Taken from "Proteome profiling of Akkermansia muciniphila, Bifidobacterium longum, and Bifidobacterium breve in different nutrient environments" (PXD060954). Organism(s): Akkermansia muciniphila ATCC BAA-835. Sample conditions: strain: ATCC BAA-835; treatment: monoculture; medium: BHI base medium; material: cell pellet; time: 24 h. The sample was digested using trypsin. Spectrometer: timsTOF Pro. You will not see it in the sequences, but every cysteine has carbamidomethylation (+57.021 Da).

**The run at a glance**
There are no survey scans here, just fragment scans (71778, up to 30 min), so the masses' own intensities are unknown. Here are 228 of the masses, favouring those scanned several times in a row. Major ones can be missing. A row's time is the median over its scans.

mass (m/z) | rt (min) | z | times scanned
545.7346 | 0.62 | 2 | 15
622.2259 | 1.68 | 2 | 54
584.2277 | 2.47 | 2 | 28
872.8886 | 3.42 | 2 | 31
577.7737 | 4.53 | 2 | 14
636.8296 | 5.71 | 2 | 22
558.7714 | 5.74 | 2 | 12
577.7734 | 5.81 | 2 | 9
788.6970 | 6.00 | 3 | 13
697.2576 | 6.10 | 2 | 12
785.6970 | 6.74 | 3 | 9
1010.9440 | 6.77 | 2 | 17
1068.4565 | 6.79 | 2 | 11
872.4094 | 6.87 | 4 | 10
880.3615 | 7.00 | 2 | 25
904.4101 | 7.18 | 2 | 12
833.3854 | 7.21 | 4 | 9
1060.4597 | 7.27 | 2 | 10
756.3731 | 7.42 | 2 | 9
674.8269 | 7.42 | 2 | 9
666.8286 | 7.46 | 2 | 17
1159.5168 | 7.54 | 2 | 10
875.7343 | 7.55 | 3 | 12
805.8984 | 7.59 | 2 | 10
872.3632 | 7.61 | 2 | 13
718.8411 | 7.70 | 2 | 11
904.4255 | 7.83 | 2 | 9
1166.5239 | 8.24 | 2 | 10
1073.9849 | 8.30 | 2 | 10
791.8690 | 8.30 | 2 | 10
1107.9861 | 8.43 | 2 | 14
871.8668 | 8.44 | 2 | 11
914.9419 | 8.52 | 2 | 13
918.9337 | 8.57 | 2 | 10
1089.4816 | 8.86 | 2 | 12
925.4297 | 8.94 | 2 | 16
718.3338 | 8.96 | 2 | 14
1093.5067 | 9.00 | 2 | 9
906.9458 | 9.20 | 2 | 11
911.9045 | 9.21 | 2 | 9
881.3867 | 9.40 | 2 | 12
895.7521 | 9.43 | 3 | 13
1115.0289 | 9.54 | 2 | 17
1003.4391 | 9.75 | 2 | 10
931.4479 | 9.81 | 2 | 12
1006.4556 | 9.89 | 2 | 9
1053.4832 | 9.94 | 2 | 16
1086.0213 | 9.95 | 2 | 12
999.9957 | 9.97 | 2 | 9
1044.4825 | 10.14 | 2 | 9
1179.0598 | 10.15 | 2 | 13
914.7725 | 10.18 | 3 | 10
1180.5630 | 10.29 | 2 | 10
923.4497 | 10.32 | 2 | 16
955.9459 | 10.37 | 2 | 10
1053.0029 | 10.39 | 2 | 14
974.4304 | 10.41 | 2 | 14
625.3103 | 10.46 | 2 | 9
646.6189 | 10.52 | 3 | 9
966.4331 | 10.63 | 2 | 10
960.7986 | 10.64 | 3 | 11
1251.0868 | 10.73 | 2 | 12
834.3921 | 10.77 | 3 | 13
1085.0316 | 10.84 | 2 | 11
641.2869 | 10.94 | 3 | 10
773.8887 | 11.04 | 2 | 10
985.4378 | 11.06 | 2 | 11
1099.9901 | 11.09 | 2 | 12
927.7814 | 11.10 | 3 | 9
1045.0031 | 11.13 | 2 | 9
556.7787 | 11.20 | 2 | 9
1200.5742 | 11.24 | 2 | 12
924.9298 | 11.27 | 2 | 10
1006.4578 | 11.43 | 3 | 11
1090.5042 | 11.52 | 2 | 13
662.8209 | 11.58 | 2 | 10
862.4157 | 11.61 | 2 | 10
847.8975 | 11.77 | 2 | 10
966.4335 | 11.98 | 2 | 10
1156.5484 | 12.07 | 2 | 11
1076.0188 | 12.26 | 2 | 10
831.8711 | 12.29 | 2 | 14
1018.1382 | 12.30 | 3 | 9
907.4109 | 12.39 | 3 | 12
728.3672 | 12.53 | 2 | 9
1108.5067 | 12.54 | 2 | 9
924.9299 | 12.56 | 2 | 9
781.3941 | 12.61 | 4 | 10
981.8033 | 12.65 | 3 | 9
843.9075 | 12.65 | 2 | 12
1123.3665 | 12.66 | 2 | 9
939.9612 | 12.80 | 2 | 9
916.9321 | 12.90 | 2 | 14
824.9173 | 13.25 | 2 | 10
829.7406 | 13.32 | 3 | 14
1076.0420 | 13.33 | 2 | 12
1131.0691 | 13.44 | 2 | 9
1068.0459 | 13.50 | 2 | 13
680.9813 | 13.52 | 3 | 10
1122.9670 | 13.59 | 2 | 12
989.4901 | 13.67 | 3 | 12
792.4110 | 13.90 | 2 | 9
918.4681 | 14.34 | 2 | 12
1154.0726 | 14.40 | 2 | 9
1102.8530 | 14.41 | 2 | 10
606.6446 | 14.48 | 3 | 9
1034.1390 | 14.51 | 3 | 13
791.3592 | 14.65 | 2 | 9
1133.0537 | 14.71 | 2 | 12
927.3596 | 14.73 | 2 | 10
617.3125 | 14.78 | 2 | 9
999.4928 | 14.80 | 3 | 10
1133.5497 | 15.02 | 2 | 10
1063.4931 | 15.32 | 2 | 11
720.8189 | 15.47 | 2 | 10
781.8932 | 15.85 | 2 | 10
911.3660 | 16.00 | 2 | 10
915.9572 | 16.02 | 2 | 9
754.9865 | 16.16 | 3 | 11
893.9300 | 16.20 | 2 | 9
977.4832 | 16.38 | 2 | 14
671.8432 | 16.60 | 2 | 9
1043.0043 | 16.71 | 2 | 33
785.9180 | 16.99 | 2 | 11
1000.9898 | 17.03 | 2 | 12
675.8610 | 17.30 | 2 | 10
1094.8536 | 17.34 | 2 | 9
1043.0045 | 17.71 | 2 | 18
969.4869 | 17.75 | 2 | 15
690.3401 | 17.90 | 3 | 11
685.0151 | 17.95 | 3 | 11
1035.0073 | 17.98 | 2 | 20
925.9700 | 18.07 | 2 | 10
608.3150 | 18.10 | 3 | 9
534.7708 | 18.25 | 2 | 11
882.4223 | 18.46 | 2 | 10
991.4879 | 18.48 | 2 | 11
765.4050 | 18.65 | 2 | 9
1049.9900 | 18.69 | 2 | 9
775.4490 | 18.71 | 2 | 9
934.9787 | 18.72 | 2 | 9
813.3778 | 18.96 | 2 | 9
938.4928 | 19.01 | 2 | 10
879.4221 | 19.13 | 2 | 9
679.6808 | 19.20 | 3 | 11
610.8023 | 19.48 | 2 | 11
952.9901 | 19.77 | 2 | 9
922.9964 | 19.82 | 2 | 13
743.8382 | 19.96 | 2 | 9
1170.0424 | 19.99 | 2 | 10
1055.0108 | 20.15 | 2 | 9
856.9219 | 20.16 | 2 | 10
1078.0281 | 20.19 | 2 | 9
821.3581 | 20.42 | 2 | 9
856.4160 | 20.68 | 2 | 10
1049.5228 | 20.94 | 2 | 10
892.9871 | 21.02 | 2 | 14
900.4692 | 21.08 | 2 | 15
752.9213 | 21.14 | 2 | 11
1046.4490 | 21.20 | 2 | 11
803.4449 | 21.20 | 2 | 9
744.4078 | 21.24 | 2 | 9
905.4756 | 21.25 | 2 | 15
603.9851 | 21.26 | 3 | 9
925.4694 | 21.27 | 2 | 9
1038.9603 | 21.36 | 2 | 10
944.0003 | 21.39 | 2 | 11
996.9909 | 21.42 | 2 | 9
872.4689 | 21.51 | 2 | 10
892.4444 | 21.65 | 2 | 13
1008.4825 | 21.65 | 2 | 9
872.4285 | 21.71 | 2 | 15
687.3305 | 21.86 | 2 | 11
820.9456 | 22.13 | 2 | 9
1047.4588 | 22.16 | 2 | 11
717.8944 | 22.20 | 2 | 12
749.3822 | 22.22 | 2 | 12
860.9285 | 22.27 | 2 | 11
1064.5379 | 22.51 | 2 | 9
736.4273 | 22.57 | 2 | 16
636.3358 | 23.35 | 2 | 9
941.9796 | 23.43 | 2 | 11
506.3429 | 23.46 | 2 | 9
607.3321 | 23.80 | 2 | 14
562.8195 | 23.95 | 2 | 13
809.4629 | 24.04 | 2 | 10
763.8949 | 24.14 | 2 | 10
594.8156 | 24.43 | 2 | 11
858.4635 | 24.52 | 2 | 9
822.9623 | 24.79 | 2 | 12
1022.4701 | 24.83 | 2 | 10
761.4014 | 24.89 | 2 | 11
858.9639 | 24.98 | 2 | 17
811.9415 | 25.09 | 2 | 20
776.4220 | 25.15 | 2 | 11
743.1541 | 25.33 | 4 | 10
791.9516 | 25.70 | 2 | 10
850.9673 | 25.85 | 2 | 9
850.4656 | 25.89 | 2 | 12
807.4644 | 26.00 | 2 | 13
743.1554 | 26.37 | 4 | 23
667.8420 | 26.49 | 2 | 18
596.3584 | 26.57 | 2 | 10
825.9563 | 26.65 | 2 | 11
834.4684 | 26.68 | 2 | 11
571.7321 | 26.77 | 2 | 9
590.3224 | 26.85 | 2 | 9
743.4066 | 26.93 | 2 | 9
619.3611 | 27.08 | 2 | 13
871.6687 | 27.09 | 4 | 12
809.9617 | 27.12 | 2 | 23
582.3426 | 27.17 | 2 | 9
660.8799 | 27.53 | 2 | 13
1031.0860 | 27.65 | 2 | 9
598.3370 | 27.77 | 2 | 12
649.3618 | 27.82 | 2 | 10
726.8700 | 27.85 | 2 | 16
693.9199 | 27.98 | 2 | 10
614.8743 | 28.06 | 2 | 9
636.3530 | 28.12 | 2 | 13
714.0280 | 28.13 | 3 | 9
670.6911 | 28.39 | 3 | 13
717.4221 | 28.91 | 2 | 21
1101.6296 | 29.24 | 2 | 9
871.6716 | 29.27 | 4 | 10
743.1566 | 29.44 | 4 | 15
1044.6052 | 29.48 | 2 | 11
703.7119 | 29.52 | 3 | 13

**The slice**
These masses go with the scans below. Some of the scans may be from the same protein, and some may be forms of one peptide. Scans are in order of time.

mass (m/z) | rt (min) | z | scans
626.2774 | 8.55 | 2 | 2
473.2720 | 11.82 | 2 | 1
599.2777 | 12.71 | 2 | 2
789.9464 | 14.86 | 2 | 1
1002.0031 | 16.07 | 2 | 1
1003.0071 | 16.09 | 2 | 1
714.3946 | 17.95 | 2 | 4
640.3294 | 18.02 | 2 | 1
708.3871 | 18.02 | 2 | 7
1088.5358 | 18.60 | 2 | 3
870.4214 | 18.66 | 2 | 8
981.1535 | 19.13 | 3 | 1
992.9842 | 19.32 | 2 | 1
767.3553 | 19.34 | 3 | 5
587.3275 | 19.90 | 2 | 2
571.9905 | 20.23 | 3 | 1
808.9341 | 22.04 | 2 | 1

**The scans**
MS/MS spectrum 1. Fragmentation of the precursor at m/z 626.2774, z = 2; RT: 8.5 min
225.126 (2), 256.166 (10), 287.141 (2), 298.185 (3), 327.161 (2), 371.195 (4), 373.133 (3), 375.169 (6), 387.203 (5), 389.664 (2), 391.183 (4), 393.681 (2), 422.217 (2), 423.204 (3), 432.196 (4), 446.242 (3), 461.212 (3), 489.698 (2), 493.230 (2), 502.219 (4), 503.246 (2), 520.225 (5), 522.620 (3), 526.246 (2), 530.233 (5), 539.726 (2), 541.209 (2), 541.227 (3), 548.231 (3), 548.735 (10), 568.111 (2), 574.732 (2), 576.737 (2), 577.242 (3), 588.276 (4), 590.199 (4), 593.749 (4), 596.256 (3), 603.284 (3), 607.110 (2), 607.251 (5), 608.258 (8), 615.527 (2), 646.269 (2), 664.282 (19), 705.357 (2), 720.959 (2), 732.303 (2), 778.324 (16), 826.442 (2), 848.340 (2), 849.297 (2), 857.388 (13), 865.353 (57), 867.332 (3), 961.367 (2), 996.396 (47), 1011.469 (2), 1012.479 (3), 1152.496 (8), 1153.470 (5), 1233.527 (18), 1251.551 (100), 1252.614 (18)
Marked peaks:
y(3): 391.183
y(4): 520.225
y(5): 607.251
y(6): 664.282
y(7): 778.324
y(7)^2: 389.664
y(8): 865.353
y(9): 996.396
y(10)^2: 548.231
y(11): 1152.496
y(11)^2: 576.737
b(3): 256.166
b(4): 387.203
b(6): 588.276
y(4)-H2O: 502.219
y(6)-H2O: 646.269
y(8)-NH3: 848.340
y(9)-H2O^2: 489.698
y(10)-NH3^2: 539.726
precursor: 1251.551
int GVMS: 375.169
Proposed sequence: VGVMSNGSEDEK (secure)
From: Phosphate acyltransferase (plsX, B2UMF9)

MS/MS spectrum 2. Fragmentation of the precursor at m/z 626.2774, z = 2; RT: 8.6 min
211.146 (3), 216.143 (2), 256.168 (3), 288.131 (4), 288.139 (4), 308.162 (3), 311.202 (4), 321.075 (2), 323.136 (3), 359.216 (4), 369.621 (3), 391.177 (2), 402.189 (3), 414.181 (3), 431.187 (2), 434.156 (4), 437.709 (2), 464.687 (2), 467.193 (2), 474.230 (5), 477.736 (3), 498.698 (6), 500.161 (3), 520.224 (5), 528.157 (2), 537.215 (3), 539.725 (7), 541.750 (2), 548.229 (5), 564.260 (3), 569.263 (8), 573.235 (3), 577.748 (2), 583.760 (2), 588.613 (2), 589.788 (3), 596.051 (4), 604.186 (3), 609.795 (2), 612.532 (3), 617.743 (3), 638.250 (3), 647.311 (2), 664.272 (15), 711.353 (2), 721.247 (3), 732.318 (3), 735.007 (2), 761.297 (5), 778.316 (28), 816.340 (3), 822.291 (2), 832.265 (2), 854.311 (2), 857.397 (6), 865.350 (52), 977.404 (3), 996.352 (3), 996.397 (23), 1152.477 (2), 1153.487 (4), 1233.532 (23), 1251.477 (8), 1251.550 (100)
Same precursor as scan 1 and at about the same time. The peaks in common include scan 1's y(3), y(4), y(6), y(7), y(8), y(9), y(10)^2 and y(11).
Marked peaks:
y(3): 391.177
y(4): 520.224
y(6): 664.272
y(7): 778.316
y(8): 865.350
y(9): 996.397
y(9)^2: 498.698
y(10)^2: 548.229
y(11): 1152.477
b(3): 256.168
b(5): 474.230
b(8): 732.318
y(7)-NH3: 761.297
y(10)-NH3^2: 539.725
precursor: 1251.550
Proposed sequence: VGVMSNGSEDEK (secure)
From: Phosphate acyltransferase (plsX, B2UMF9)

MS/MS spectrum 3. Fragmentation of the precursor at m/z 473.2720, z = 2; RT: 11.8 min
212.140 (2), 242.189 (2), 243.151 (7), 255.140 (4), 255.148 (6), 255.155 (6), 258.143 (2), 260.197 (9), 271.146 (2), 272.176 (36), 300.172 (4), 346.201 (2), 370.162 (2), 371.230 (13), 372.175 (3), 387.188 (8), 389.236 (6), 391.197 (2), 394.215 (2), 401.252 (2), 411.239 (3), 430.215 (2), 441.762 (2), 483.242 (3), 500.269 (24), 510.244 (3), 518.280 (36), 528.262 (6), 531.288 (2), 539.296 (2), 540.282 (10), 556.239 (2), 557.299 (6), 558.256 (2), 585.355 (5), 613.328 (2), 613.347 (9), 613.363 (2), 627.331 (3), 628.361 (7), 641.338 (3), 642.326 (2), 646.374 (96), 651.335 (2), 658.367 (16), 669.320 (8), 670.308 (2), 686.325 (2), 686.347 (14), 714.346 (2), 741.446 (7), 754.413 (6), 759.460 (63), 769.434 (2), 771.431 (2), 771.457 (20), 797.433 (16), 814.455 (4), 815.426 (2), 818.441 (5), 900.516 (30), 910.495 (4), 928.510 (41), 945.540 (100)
Marked peaks:
y(2): 260.197
y(3): 389.236
y(4): 518.280
y(5): 646.374
y(6): 759.460
b(2): 300.172
b(4): 557.299
b(5): 686.347
y(3)-H2O: 371.230
y(4)-H2O: 500.269
y(5)-H2O: 628.361
y(6)-H2O: 741.446
b(3)-NH3: 411.239
b(4)-H2O: 539.296
b(4)-NH3: 540.282
b(5)-NH3: 669.320
a(2): 272.176
precursor: 945.540
int KE: 258.143
int EEL: 372.175
int KEE: 387.188
Proposed sequence: WLKEELK (secure)
From: Phosphate acyltransferase (plsX, B2UMF9)

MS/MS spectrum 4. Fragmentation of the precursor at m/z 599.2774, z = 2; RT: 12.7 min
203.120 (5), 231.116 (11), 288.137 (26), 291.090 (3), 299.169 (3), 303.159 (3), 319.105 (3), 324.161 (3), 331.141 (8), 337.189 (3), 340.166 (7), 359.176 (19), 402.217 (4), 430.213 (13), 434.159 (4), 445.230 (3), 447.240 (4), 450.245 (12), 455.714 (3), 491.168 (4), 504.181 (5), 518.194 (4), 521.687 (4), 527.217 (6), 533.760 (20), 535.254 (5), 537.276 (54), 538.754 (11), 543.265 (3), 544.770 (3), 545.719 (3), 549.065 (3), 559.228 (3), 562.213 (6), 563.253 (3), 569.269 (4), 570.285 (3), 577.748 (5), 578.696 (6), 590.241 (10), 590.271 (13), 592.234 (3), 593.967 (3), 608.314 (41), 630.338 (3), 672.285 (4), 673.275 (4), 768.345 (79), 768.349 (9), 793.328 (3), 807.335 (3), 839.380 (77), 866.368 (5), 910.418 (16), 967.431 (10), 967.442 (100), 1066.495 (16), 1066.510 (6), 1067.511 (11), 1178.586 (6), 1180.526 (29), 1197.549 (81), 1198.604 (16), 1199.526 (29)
Marked peaks:
y(4): 450.245
y(5): 537.276
y(6): 608.314
y(7): 768.345
y(8): 839.380
y(9): 910.418
y(9)^2: 455.714
y(10): 967.442
y(11): 1066.510
y(11)^2: 533.760
b(2): 231.116
b(3): 288.137
b(4): 359.176
b(5): 430.213
b(6): 590.241
a(2): 203.120
a(5): 402.217
precursor-H2O^2: 590.271
precursor: 1197.549
int VGAA: 299.169
int CAS: 319.105
Proposed sequence: MVGAACASGAFR (secure)
From: Phosphate acyltransferase (plsX, B2UMF9)

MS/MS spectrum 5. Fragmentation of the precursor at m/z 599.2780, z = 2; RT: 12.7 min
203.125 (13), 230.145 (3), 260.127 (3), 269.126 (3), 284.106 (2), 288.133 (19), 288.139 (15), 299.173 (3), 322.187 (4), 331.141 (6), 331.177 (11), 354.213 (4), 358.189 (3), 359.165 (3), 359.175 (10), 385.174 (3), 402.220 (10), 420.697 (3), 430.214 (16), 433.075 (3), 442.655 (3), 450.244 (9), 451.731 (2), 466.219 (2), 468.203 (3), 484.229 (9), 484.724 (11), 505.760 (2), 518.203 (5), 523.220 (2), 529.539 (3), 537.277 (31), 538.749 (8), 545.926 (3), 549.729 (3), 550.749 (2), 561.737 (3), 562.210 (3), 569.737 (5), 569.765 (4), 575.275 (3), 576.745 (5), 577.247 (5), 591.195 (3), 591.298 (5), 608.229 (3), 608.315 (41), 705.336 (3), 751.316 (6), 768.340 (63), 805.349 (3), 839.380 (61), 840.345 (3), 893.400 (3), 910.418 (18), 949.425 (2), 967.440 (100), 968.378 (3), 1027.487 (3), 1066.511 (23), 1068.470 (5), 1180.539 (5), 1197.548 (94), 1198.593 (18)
The same precursor as scan 4 and at about the same time. The peaks in common include scan 4's y(4), y(5), y(6), y(7), y(8), y(9), y(10) and y(11).
Marked peaks:
y(2): 322.187
y(4): 450.244
y(5): 537.277
y(6): 608.315
y(7): 768.340
y(8): 839.380
y(9): 910.418
y(10): 967.440
y(10)^2: 484.229
y(11): 1066.511
b(3): 288.139
b(4): 359.175
b(5): 430.214
y(7)-NH3: 751.316
y(9)-NH3: 893.400
y(10)-H2O: 949.425
a(2): 203.125
a(4): 331.177
a(5): 402.220
precursor: 1197.548
int VGAA: 299.173
Proposed sequence: MVGAACASGAFR (secure)
From: Phosphate acyltransferase (plsX, B2UMF9)

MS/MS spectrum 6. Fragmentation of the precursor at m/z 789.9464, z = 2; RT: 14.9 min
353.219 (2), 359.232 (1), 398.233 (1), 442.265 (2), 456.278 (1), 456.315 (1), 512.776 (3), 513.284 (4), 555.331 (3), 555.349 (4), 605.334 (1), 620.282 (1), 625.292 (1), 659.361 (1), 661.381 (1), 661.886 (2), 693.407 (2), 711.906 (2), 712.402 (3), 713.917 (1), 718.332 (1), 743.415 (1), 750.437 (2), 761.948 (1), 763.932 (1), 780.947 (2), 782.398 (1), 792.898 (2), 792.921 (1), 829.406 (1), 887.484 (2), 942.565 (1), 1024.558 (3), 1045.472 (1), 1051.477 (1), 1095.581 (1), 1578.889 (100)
Marked peaks:
y(9): 887.484
y(11): 1095.581
y(13)^2: 661.381
y(14)^2: 711.906
b(6): 555.349
b(11): 1024.558
b(11)^2: 512.776
b(4)-H2O: 353.219
precursor-H2O^2: 780.947
precursor: 1578.889
y(13)^2 isotope: 661.886
y(14)^2 isotope: 712.402
Proposed sequence: GVTIIAHGSSTPVAIR (probable)
From: Phosphate acyltransferase (plsX, B2UMF9)

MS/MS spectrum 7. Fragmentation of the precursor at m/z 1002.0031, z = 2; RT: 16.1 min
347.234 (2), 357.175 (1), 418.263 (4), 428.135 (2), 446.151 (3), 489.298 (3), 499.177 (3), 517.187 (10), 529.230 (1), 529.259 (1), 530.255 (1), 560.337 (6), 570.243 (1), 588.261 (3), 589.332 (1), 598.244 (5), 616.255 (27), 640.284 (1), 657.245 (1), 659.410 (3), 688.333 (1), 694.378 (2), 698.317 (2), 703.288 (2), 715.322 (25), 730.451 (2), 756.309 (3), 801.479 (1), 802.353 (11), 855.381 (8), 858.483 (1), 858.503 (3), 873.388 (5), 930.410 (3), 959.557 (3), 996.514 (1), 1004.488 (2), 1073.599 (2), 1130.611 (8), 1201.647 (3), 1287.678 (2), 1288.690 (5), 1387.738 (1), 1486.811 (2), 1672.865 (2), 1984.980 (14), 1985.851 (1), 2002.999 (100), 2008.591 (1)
Marked peaks:
y(3): 347.234
y(4): 418.263
y(5): 489.298
y(6): 560.337
y(7): 659.410
y(8): 730.451
y(9): 801.479
y(10): 858.503
y(11): 959.557
y(12): 1073.599
y(13): 1130.611
y(14): 1201.647
y(15): 1288.690
y(16): 1387.738
y(16)^2: 694.378
y(17): 1486.811
y(19): 1672.865
b(5): 446.151
b(6): 517.187
b(7): 616.255
b(8): 715.322
b(9): 802.353
b(10): 873.388
b(11): 930.410
b(5)-H2O: 428.135
b(6)-H2O: 499.177
b(7)-H2O: 598.244
b(10)-H2O: 855.381
a(7): 588.261
precursor: 2002.999
int ADAV: 357.175
Proposed sequence: SGDADAVVSAGNTGAAVAAATVK (secure)
From: Phosphate acyltransferase (plsX, B2UMF9)

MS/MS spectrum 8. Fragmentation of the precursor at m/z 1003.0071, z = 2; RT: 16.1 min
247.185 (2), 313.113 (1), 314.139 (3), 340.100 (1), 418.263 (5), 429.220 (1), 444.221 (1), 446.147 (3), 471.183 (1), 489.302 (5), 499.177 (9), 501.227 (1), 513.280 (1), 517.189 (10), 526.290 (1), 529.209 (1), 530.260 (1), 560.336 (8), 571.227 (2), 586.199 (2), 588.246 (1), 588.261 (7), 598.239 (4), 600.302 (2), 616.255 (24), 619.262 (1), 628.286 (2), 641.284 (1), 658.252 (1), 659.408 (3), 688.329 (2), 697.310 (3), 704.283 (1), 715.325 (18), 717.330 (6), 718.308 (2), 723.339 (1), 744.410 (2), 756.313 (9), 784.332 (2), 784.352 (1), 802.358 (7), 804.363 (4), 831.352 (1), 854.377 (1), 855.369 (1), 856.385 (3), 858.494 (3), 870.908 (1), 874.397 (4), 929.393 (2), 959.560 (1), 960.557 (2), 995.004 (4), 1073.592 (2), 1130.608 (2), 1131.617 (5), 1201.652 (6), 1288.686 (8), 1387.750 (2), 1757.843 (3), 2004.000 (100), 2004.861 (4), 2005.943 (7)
Marked peaks:
y(4): 418.263
y(5): 489.302
y(6): 560.336
y(7): 659.408
y(10): 858.494
y(11): 959.560
y(12): 1073.592
y(13): 1130.608
y(14): 1201.652
y(15): 1288.686
y(16): 1387.750
b(5): 446.147
b(6): 517.189
b(7): 616.255
b(8): 715.325
b(9): 802.358
b(21): 1757.843
b(4)-H2O: 313.113
b(6)-H2O: 499.177
b(7)-H2O: 598.239
b(8)-H2O: 697.310
b(9)-H2O: 784.352
b(10)-H2O: 855.369
a(7): 588.261
y(11) isotope: 960.557
y(13) isotope: 1131.617
Proposed sequence: SGDADAVVSAGNTGAAVAAATVK with an M+2 precursor (secure)
From: Phosphate acyltransferase (plsX, B2UMF9)

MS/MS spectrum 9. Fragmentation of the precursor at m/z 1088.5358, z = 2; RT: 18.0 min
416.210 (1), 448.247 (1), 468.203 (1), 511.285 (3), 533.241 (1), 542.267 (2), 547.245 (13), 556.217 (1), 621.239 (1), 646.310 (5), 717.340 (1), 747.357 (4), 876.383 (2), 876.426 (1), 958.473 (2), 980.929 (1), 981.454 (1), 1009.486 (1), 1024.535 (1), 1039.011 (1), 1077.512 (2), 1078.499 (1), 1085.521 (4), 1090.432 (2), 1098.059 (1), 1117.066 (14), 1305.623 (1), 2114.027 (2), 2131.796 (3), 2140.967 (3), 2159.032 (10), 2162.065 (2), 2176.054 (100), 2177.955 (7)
Marked peaks:
y(5): 547.245
y(6): 646.310
y(7): 747.357
y(12): 1305.623
y(18)^2: 981.454
b(4): 416.210
b(5)-H2O: 511.285
precursor: 2176.054
Proposed sequence: LTNSINNNWGTTLTVGEEGR (probable)
From: Ig protease IdeS domain-containing protein (Amuc_1451, B2UL00)

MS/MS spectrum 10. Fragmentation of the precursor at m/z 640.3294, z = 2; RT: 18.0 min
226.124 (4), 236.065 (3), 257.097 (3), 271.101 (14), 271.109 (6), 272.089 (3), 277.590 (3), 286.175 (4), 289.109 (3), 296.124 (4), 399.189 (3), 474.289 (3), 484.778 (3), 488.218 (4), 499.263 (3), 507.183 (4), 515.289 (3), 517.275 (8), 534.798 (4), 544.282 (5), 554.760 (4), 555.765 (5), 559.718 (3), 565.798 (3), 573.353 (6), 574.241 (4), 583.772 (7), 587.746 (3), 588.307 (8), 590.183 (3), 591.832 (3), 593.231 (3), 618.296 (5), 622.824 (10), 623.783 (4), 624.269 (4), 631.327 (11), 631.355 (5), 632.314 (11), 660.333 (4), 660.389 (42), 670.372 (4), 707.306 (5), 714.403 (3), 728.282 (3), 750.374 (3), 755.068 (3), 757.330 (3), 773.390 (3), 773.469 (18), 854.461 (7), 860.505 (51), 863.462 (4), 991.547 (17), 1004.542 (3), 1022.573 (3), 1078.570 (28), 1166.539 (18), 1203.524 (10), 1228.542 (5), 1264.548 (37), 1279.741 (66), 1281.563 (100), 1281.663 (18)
Marked peaks:
y(4): 474.289
y(5): 573.353
y(6): 660.389
y(7): 773.469
y(8): 860.505
y(9): 991.547
y(10): 1078.570
b(3): 289.109
b(5): 507.183
b(7): 707.306
b(3)-H2O: 271.101
b(3)-NH3: 272.089
precursor-H2O^2: 631.327
Proposed sequence: NSSMSISVDLVK (secure)
From: Phosphate acyltransferase (plsX, B2UMF9)

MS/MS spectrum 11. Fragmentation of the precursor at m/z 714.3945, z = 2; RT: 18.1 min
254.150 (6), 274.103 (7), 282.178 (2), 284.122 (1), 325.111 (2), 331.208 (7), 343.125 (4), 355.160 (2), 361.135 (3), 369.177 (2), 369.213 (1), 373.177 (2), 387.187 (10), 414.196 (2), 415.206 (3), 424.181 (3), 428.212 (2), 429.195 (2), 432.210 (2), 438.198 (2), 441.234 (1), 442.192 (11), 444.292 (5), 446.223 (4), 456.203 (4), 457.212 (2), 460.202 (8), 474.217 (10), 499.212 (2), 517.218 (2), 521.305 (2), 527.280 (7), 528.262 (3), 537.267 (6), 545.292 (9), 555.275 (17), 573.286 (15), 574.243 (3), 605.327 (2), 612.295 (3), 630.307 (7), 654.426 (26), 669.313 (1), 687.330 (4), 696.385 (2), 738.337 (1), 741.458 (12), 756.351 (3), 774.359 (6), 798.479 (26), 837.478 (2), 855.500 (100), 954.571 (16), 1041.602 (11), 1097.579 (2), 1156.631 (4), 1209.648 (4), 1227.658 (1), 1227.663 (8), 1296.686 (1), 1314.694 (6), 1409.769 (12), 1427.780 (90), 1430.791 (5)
Marked peaks:
y(3): 331.208
y(4): 444.292
y(6): 654.426
y(7): 741.458
y(8): 798.479
y(9): 855.500
y(10): 954.571
y(11): 1041.602
y(11)^2: 521.305
y(12): 1156.631
y(13): 1227.663
y(14): 1314.694
b(4): 387.187
b(5): 474.217
b(6): 573.286
b(7): 630.307
b(8): 687.330
b(9): 774.359
b(12): 1097.579
y(13)-H2O: 1209.648
y(13)-H2O^2: 605.327
y(14)-H2O: 1296.686
b(3)-H2O: 254.150
b(4)-H2O: 369.177
b(5)-H2O: 456.203
b(6)-H2O: 555.275
b(7)-H2O: 612.295
b(8)-H2O: 669.313
b(9)-H2O: 756.351
a(5): 446.223
a(6): 545.292
precursor: 1427.780
int SAD: 274.103
int SADS: 361.135
Proposed sequence: LSADSVGGSPLLGVR (secure)
From: Phosphate acyltransferase (plsX, B2UMF9)

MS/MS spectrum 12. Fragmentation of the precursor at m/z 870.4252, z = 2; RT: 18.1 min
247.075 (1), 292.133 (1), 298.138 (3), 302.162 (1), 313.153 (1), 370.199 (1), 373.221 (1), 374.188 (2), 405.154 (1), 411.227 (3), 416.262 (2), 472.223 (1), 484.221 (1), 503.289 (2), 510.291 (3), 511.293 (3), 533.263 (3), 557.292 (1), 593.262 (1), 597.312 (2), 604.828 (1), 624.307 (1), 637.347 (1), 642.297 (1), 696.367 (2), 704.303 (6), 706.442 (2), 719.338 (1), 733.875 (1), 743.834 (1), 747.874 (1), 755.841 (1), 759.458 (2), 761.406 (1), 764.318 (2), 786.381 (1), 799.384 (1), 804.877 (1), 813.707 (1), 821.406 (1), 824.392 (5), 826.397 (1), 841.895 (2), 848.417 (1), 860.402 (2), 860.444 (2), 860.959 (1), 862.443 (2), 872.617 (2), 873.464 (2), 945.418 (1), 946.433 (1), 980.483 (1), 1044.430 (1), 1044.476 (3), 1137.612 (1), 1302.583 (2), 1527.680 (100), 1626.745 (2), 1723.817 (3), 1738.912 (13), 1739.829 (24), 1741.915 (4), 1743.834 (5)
Marked peaks:
y(5): 533.263
y(8): 824.392
y(10): 1044.476
y(14): 1527.680
y(15): 1626.745
b(5): 510.291
b(6): 696.367
y(12)-H2O^2: 642.297
y(14)-NH3^2: 755.841
y(15)-H2O^2: 804.877
precursor: 1739.829
int PEA: 298.138
int PEAW: 484.221
int PEAWGY: 704.303
Proposed sequence: LVPEAWGYGYATEGAR (probable)
From: GCN5-related N-acetyltransferase (Amuc_0373, B2UNA0)

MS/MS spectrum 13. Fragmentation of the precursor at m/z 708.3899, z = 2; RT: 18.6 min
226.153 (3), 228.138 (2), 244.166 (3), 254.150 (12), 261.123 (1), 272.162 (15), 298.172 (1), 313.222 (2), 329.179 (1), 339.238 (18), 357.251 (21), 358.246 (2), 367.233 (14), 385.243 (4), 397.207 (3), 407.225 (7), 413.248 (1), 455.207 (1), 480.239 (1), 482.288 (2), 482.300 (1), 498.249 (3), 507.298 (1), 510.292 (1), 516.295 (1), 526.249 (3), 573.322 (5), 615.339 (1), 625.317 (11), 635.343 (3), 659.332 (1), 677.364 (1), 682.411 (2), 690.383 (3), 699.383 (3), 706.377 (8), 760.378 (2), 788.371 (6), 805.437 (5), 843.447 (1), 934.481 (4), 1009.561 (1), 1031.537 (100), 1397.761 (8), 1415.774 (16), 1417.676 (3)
Marked peaks:
y(2): 244.166
y(3): 407.225
y(5): 635.343
y(6): 706.377
y(7): 805.437
y(8): 934.481
y(9): 1031.537
b(3): 272.162
b(4): 385.243
b(5): 482.300
b(10): 1009.561
y(2)-H2O: 226.153
b(3)-H2O: 254.150
b(4)-H2O: 367.233
a(4): 357.251
precursor-H2O^2: 699.383
precursor: 1415.774
int YP: 261.123
int PEVA: 397.207
int PEVAE: 526.249
int PEVAEV: 625.317
Proposed sequence: LGTIPEVAEVYPK (secure)
From: Phosphate acyltransferase (plsX, B2UMF9)

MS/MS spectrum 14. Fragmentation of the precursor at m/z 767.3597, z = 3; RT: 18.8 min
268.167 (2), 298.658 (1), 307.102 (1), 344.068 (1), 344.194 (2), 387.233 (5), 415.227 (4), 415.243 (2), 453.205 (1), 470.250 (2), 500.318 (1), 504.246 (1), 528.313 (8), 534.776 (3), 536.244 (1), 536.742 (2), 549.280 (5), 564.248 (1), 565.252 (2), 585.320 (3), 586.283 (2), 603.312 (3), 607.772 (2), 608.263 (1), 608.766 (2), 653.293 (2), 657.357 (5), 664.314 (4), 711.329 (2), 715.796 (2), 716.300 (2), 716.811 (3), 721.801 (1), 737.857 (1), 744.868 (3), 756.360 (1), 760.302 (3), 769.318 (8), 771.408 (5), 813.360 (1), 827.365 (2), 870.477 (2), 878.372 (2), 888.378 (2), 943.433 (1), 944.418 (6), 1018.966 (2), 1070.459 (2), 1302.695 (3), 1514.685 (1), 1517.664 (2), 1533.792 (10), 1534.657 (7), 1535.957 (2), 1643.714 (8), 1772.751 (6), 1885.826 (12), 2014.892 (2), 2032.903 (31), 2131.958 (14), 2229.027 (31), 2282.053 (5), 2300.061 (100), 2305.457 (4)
Marked peaks:
y(4): 549.280
y(5): 664.314
y(6): 827.365
y(8): 1070.459
y(9)^2: 564.248
y(10)^2: 607.772
y(12)^2: 715.796
y(14): 1643.714
y(15): 1772.751
y(16): 1885.826
y(16)^2: 943.433
y(17): 2032.903
y(18): 2131.958
y(18)^3: 711.329
y(19): 2229.027
b(3): 268.167
b(4): 415.227
b(5): 528.313
b(6): 657.357
b(7): 771.408
b(8): 870.477
y(14)-H2O^2: 813.360
y(15)-NH3^2: 878.372
y(17)-H2O: 2014.892
precursor: 2300.061
int PVF: 344.194
int FLEN: 504.246
y(12)^2 isotope: 716.300
Proposed sequence: APVFLENVSESGGWYDCNKK (secure)
From: Ig protease IdeS domain-containing protein (Amuc_1451, B2UL00)

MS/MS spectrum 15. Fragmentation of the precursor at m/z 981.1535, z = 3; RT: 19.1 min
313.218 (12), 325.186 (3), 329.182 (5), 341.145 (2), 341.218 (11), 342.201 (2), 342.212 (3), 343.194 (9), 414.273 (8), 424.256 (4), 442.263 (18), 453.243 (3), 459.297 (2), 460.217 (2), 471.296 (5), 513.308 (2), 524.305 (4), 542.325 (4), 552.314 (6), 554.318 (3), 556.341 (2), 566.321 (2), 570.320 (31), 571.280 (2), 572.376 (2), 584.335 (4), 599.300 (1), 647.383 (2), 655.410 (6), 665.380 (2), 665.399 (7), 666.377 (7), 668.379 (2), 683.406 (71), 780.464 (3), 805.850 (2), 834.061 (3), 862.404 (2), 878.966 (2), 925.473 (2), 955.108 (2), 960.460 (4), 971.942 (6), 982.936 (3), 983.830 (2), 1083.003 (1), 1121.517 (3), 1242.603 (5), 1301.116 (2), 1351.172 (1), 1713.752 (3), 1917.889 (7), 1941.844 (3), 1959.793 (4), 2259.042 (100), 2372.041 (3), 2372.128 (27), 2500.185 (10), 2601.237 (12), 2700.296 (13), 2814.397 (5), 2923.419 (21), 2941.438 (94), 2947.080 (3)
Marked peaks:
y(4): 471.296
y(6)^2: 342.201
y(9): 925.473
y(11)^2: 571.280
y(12): 1242.603
y(22): 2372.128
y(23): 2500.185
y(24): 2601.237
y(24)^2: 1301.116
y(25): 2700.296
b(4): 341.218
b(5): 442.263
b(6): 570.320
b(7): 683.406
b(8): 780.464
b(22): 2259.042
y(6)-H2O: 665.380
y(21)-NH3^2: 1121.517
b(5)-H2O: 424.256
b(6)-H2O: 552.314
b(7)-H2O: 665.399
b(7)-NH3: 666.377
a(5): 414.273
a(6): 542.325
a(7): 655.410
precursor: 2941.438
int LPN: 325.186
int VTQ: 329.182
int PNE: 341.145
int TQL: 343.194
int QLPN: 453.243
Proposed sequence: AGIVTQLPNEFGVCNVTDTGANPDAKPR (probable)
From: Phosphate acyltransferase (plsX, B2UMF9)

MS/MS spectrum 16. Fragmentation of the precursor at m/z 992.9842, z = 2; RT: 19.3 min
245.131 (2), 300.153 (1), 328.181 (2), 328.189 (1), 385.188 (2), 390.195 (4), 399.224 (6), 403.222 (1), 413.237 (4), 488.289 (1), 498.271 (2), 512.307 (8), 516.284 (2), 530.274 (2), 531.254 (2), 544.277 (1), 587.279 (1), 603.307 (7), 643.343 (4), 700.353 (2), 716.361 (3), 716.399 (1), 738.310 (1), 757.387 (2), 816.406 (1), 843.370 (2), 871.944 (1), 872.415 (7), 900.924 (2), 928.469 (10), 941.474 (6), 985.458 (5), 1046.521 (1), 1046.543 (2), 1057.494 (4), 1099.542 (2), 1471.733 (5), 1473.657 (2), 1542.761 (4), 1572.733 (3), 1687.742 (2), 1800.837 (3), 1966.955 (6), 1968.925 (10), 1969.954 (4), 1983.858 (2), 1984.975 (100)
Marked peaks:
y(4): 390.195
y(6): 603.307
y(7): 716.399
y(9): 928.469
y(15): 1473.657
y(16): 1572.733
y(17): 1687.742
y(18): 1800.837
y(18)^2: 900.924
b(4): 413.237
b(5): 512.307
b(6): 643.343
b(8): 757.387
b(9): 872.415
b(11): 1057.494
int ALD: 300.153
int ALDV: 399.224
Proposed sequence: IALDVMGGDNAPDINVDGAK (secure)
From: Phosphate acyltransferase (plsX, B2UMF9)

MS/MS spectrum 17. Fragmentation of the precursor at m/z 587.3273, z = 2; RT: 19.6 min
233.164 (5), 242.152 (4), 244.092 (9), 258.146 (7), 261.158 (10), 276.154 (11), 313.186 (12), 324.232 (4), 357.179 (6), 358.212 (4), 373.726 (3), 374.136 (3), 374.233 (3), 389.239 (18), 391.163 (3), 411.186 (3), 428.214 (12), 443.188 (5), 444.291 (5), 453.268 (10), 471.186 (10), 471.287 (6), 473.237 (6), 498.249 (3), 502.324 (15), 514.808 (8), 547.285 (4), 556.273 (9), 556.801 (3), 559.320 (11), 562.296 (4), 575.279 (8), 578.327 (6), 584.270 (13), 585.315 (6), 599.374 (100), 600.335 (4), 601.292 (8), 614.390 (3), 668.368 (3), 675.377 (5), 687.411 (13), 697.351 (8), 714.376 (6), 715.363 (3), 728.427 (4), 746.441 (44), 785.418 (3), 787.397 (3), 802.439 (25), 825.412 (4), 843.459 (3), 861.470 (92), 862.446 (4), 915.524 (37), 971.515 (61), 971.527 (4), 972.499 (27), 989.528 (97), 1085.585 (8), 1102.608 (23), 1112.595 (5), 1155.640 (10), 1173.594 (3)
Marked peaks:
y(2): 276.154
y(3): 389.239
y(4): 502.324
y(5): 599.374
y(6): 746.441
y(6)^2: 373.726
y(7): 861.470
y(8): 989.528
y(9): 1102.608
b(3): 313.186
b(4): 428.214
b(5): 575.279
b(7): 785.418
y(2)-H2O: 258.146
y(6)-H2O: 728.427
y(7)-H2O: 843.459
y(8)-H2O: 971.515
y(8)-NH3: 972.499
y(9)-NH3: 1085.585
b(4)-NH3: 411.186
a(5): 547.285
precursor-H2O^2: 578.327
int LQ: 242.152
int QD: 244.092
int LQD: 357.179
int FPL: 358.212
int QDF: 391.163
int PLIE: 453.268
int DFPL: 473.237
Proposed sequence: ALQDFPLIEK (secure)
From: Phosphate acyltransferase (plsX, B2UMF9)

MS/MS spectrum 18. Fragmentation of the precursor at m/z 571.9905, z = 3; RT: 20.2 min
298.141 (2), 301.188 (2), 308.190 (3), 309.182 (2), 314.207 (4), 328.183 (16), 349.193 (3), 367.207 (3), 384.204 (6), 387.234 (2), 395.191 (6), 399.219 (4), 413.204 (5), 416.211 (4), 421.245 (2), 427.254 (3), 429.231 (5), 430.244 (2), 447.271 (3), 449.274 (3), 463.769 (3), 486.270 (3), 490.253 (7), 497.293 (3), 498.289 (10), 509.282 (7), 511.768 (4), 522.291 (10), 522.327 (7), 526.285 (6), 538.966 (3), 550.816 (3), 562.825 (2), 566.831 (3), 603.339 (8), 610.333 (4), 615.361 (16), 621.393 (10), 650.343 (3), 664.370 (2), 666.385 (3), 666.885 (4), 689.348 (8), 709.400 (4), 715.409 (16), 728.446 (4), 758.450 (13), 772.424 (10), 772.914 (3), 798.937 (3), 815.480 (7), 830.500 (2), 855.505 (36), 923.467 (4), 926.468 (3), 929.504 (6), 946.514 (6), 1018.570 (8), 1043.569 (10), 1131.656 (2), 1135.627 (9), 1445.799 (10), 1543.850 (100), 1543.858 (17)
Marked peaks:
y(4): 522.327
y(5): 621.393
y(6): 758.450
y(7): 855.505
y(8): 1018.570
y(9): 1131.656
y(11)^2: 666.385
y(13): 1543.850
y(13)^2: 772.424
y(14)^3: 538.966
y(14)-H2O^2: 798.937
int SIL: 314.207
int PDSI: 413.204
int DSIL: 429.231
int PHVL: 447.271
int PDSIL: 526.285
int PHVLY: 610.333
int PDSILY: 689.348
int PHVLYV: 709.400
y(11)^2 isotope: 666.885
Proposed sequence: VAPDSILYPHVLYVK (secure)
From: GCN5-related N-acetyltransferase (Amuc_0373, B2UNA0)
Probably co-isolated: SLQSLPLMVR (2+, m/z 572.33): b(4) 416.211, y(5) 615.361, y(6) 728.446, y(7) 815.480

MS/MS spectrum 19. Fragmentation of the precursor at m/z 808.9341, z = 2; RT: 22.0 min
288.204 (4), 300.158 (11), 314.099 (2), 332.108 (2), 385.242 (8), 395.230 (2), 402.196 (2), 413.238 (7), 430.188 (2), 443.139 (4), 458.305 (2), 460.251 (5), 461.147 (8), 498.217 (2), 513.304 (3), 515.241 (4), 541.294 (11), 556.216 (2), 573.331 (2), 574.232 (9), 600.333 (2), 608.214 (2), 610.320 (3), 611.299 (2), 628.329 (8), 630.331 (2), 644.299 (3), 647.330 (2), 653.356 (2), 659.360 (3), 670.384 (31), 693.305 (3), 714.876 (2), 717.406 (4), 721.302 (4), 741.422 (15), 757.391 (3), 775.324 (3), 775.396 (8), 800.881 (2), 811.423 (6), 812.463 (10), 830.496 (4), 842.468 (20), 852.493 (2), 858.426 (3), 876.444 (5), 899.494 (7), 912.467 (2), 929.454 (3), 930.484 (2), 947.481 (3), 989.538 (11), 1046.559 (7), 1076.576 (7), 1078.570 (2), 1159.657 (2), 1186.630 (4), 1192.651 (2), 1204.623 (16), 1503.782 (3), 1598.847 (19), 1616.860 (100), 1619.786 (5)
Marked peaks:
y(2): 288.204
y(4): 460.251
y(5): 573.331
y(6): 670.384
y(7): 741.422
y(8): 842.468
y(9): 989.538
y(10): 1076.576
y(11): 1204.623
y(12)^2: 659.360
y(14): 1503.782
b(3): 300.158
b(4): 413.238
b(5): 541.294
b(6): 628.329
b(7): 775.396
b(8): 876.444
b(9): 947.481
y(6)-NH3: 653.356
y(11)-H2O: 1186.630
y(13)-H2O^2: 714.876
b(4)-H2O: 395.230
b(6)-H2O: 610.320
b(6)-NH3: 611.299
b(7)-H2O: 757.391
b(8)-H2O: 858.426
a(4): 385.242
a(5): 513.304
a(6): 600.333
precursor: 1616.860
Proposed sequence: LGEIQSFTAPLGDLR (probable); or LGELQSFTAPLGDLR (outside chance)
Mass alone cannot separate the I and L versions.
From: Ig protease IdeS domain-containing protein (Amuc_1451, B2UL00)

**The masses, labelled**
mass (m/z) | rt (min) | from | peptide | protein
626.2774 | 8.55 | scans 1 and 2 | VGVMSNGSEDEK | plsX
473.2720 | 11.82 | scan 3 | WLKEELK | plsX
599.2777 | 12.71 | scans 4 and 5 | MVGAACASGAFR | plsX
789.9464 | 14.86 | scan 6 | GVTIIAHGSSTPVAIR | plsX
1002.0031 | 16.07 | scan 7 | SGDADAVVSAGNTGAAVAAATVK | plsX
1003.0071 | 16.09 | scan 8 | SGDADAVVSAGNTGAAVAAATVK with an M+2 precursor | plsX
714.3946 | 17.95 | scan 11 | LSADSVGGSPLLGVR | plsX
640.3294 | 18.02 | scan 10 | NSSMSISVDLVK | plsX
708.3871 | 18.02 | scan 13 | LGTIPEVAEVYPK | plsX
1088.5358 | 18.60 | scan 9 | LTNSINNNWGTTLTVGEEGR | Ig protease IdeS domain-containing protein (B2UL00)
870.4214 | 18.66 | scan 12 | LVPEAWGYGYATEGAR | GCN5-related N-acetyltransferase (B2UNA0)
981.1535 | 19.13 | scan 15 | AGIVTQLPNEFGVCNVTDTGANPDAKPR | plsX
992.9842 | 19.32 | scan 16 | IALDVMGGDNAPDINVDGAK | plsX
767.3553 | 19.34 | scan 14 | APVFLENVSESGGWYDCNKK | Ig protease IdeS domain-containing protein (B2UL00)
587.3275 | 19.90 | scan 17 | ALQDFPLIEK | plsX
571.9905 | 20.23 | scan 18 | VAPDSILYPHVLYVK | GCN5-related N-acetyltransferase (B2UNA0)
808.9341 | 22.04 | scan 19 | LGEIQSFTAPLGDLR | Ig protease IdeS domain-containing protein (B2UL00)

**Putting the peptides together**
- Scans 1, 2, 3, 4, 5, 6, 7, 8, 10, 11, 13, 15, 16 and 17: 11 peptides of Phosphate acyltransferase (plsX, B2UMF9). These scans cover residues 3-22, 24-33, 81-115, 125-152, 176-187, 253-259, 265-276, 282-312 and 337-349 of its 349 residues.
- Scans 9, 14 and 19: 3 peptides of Ig protease IdeS domain-containing protein (Amuc_1451, B2UL00). These scans cover residues 22-41, 204-223 and 301-315 of its 341 residues.
- Scans 12 and 18: 2 peptides of GCN5-related N-acetyltransferase (Amuc_0373, B2UNA0). These scans cover residues 103-118 and 164-178 of its 187 residues.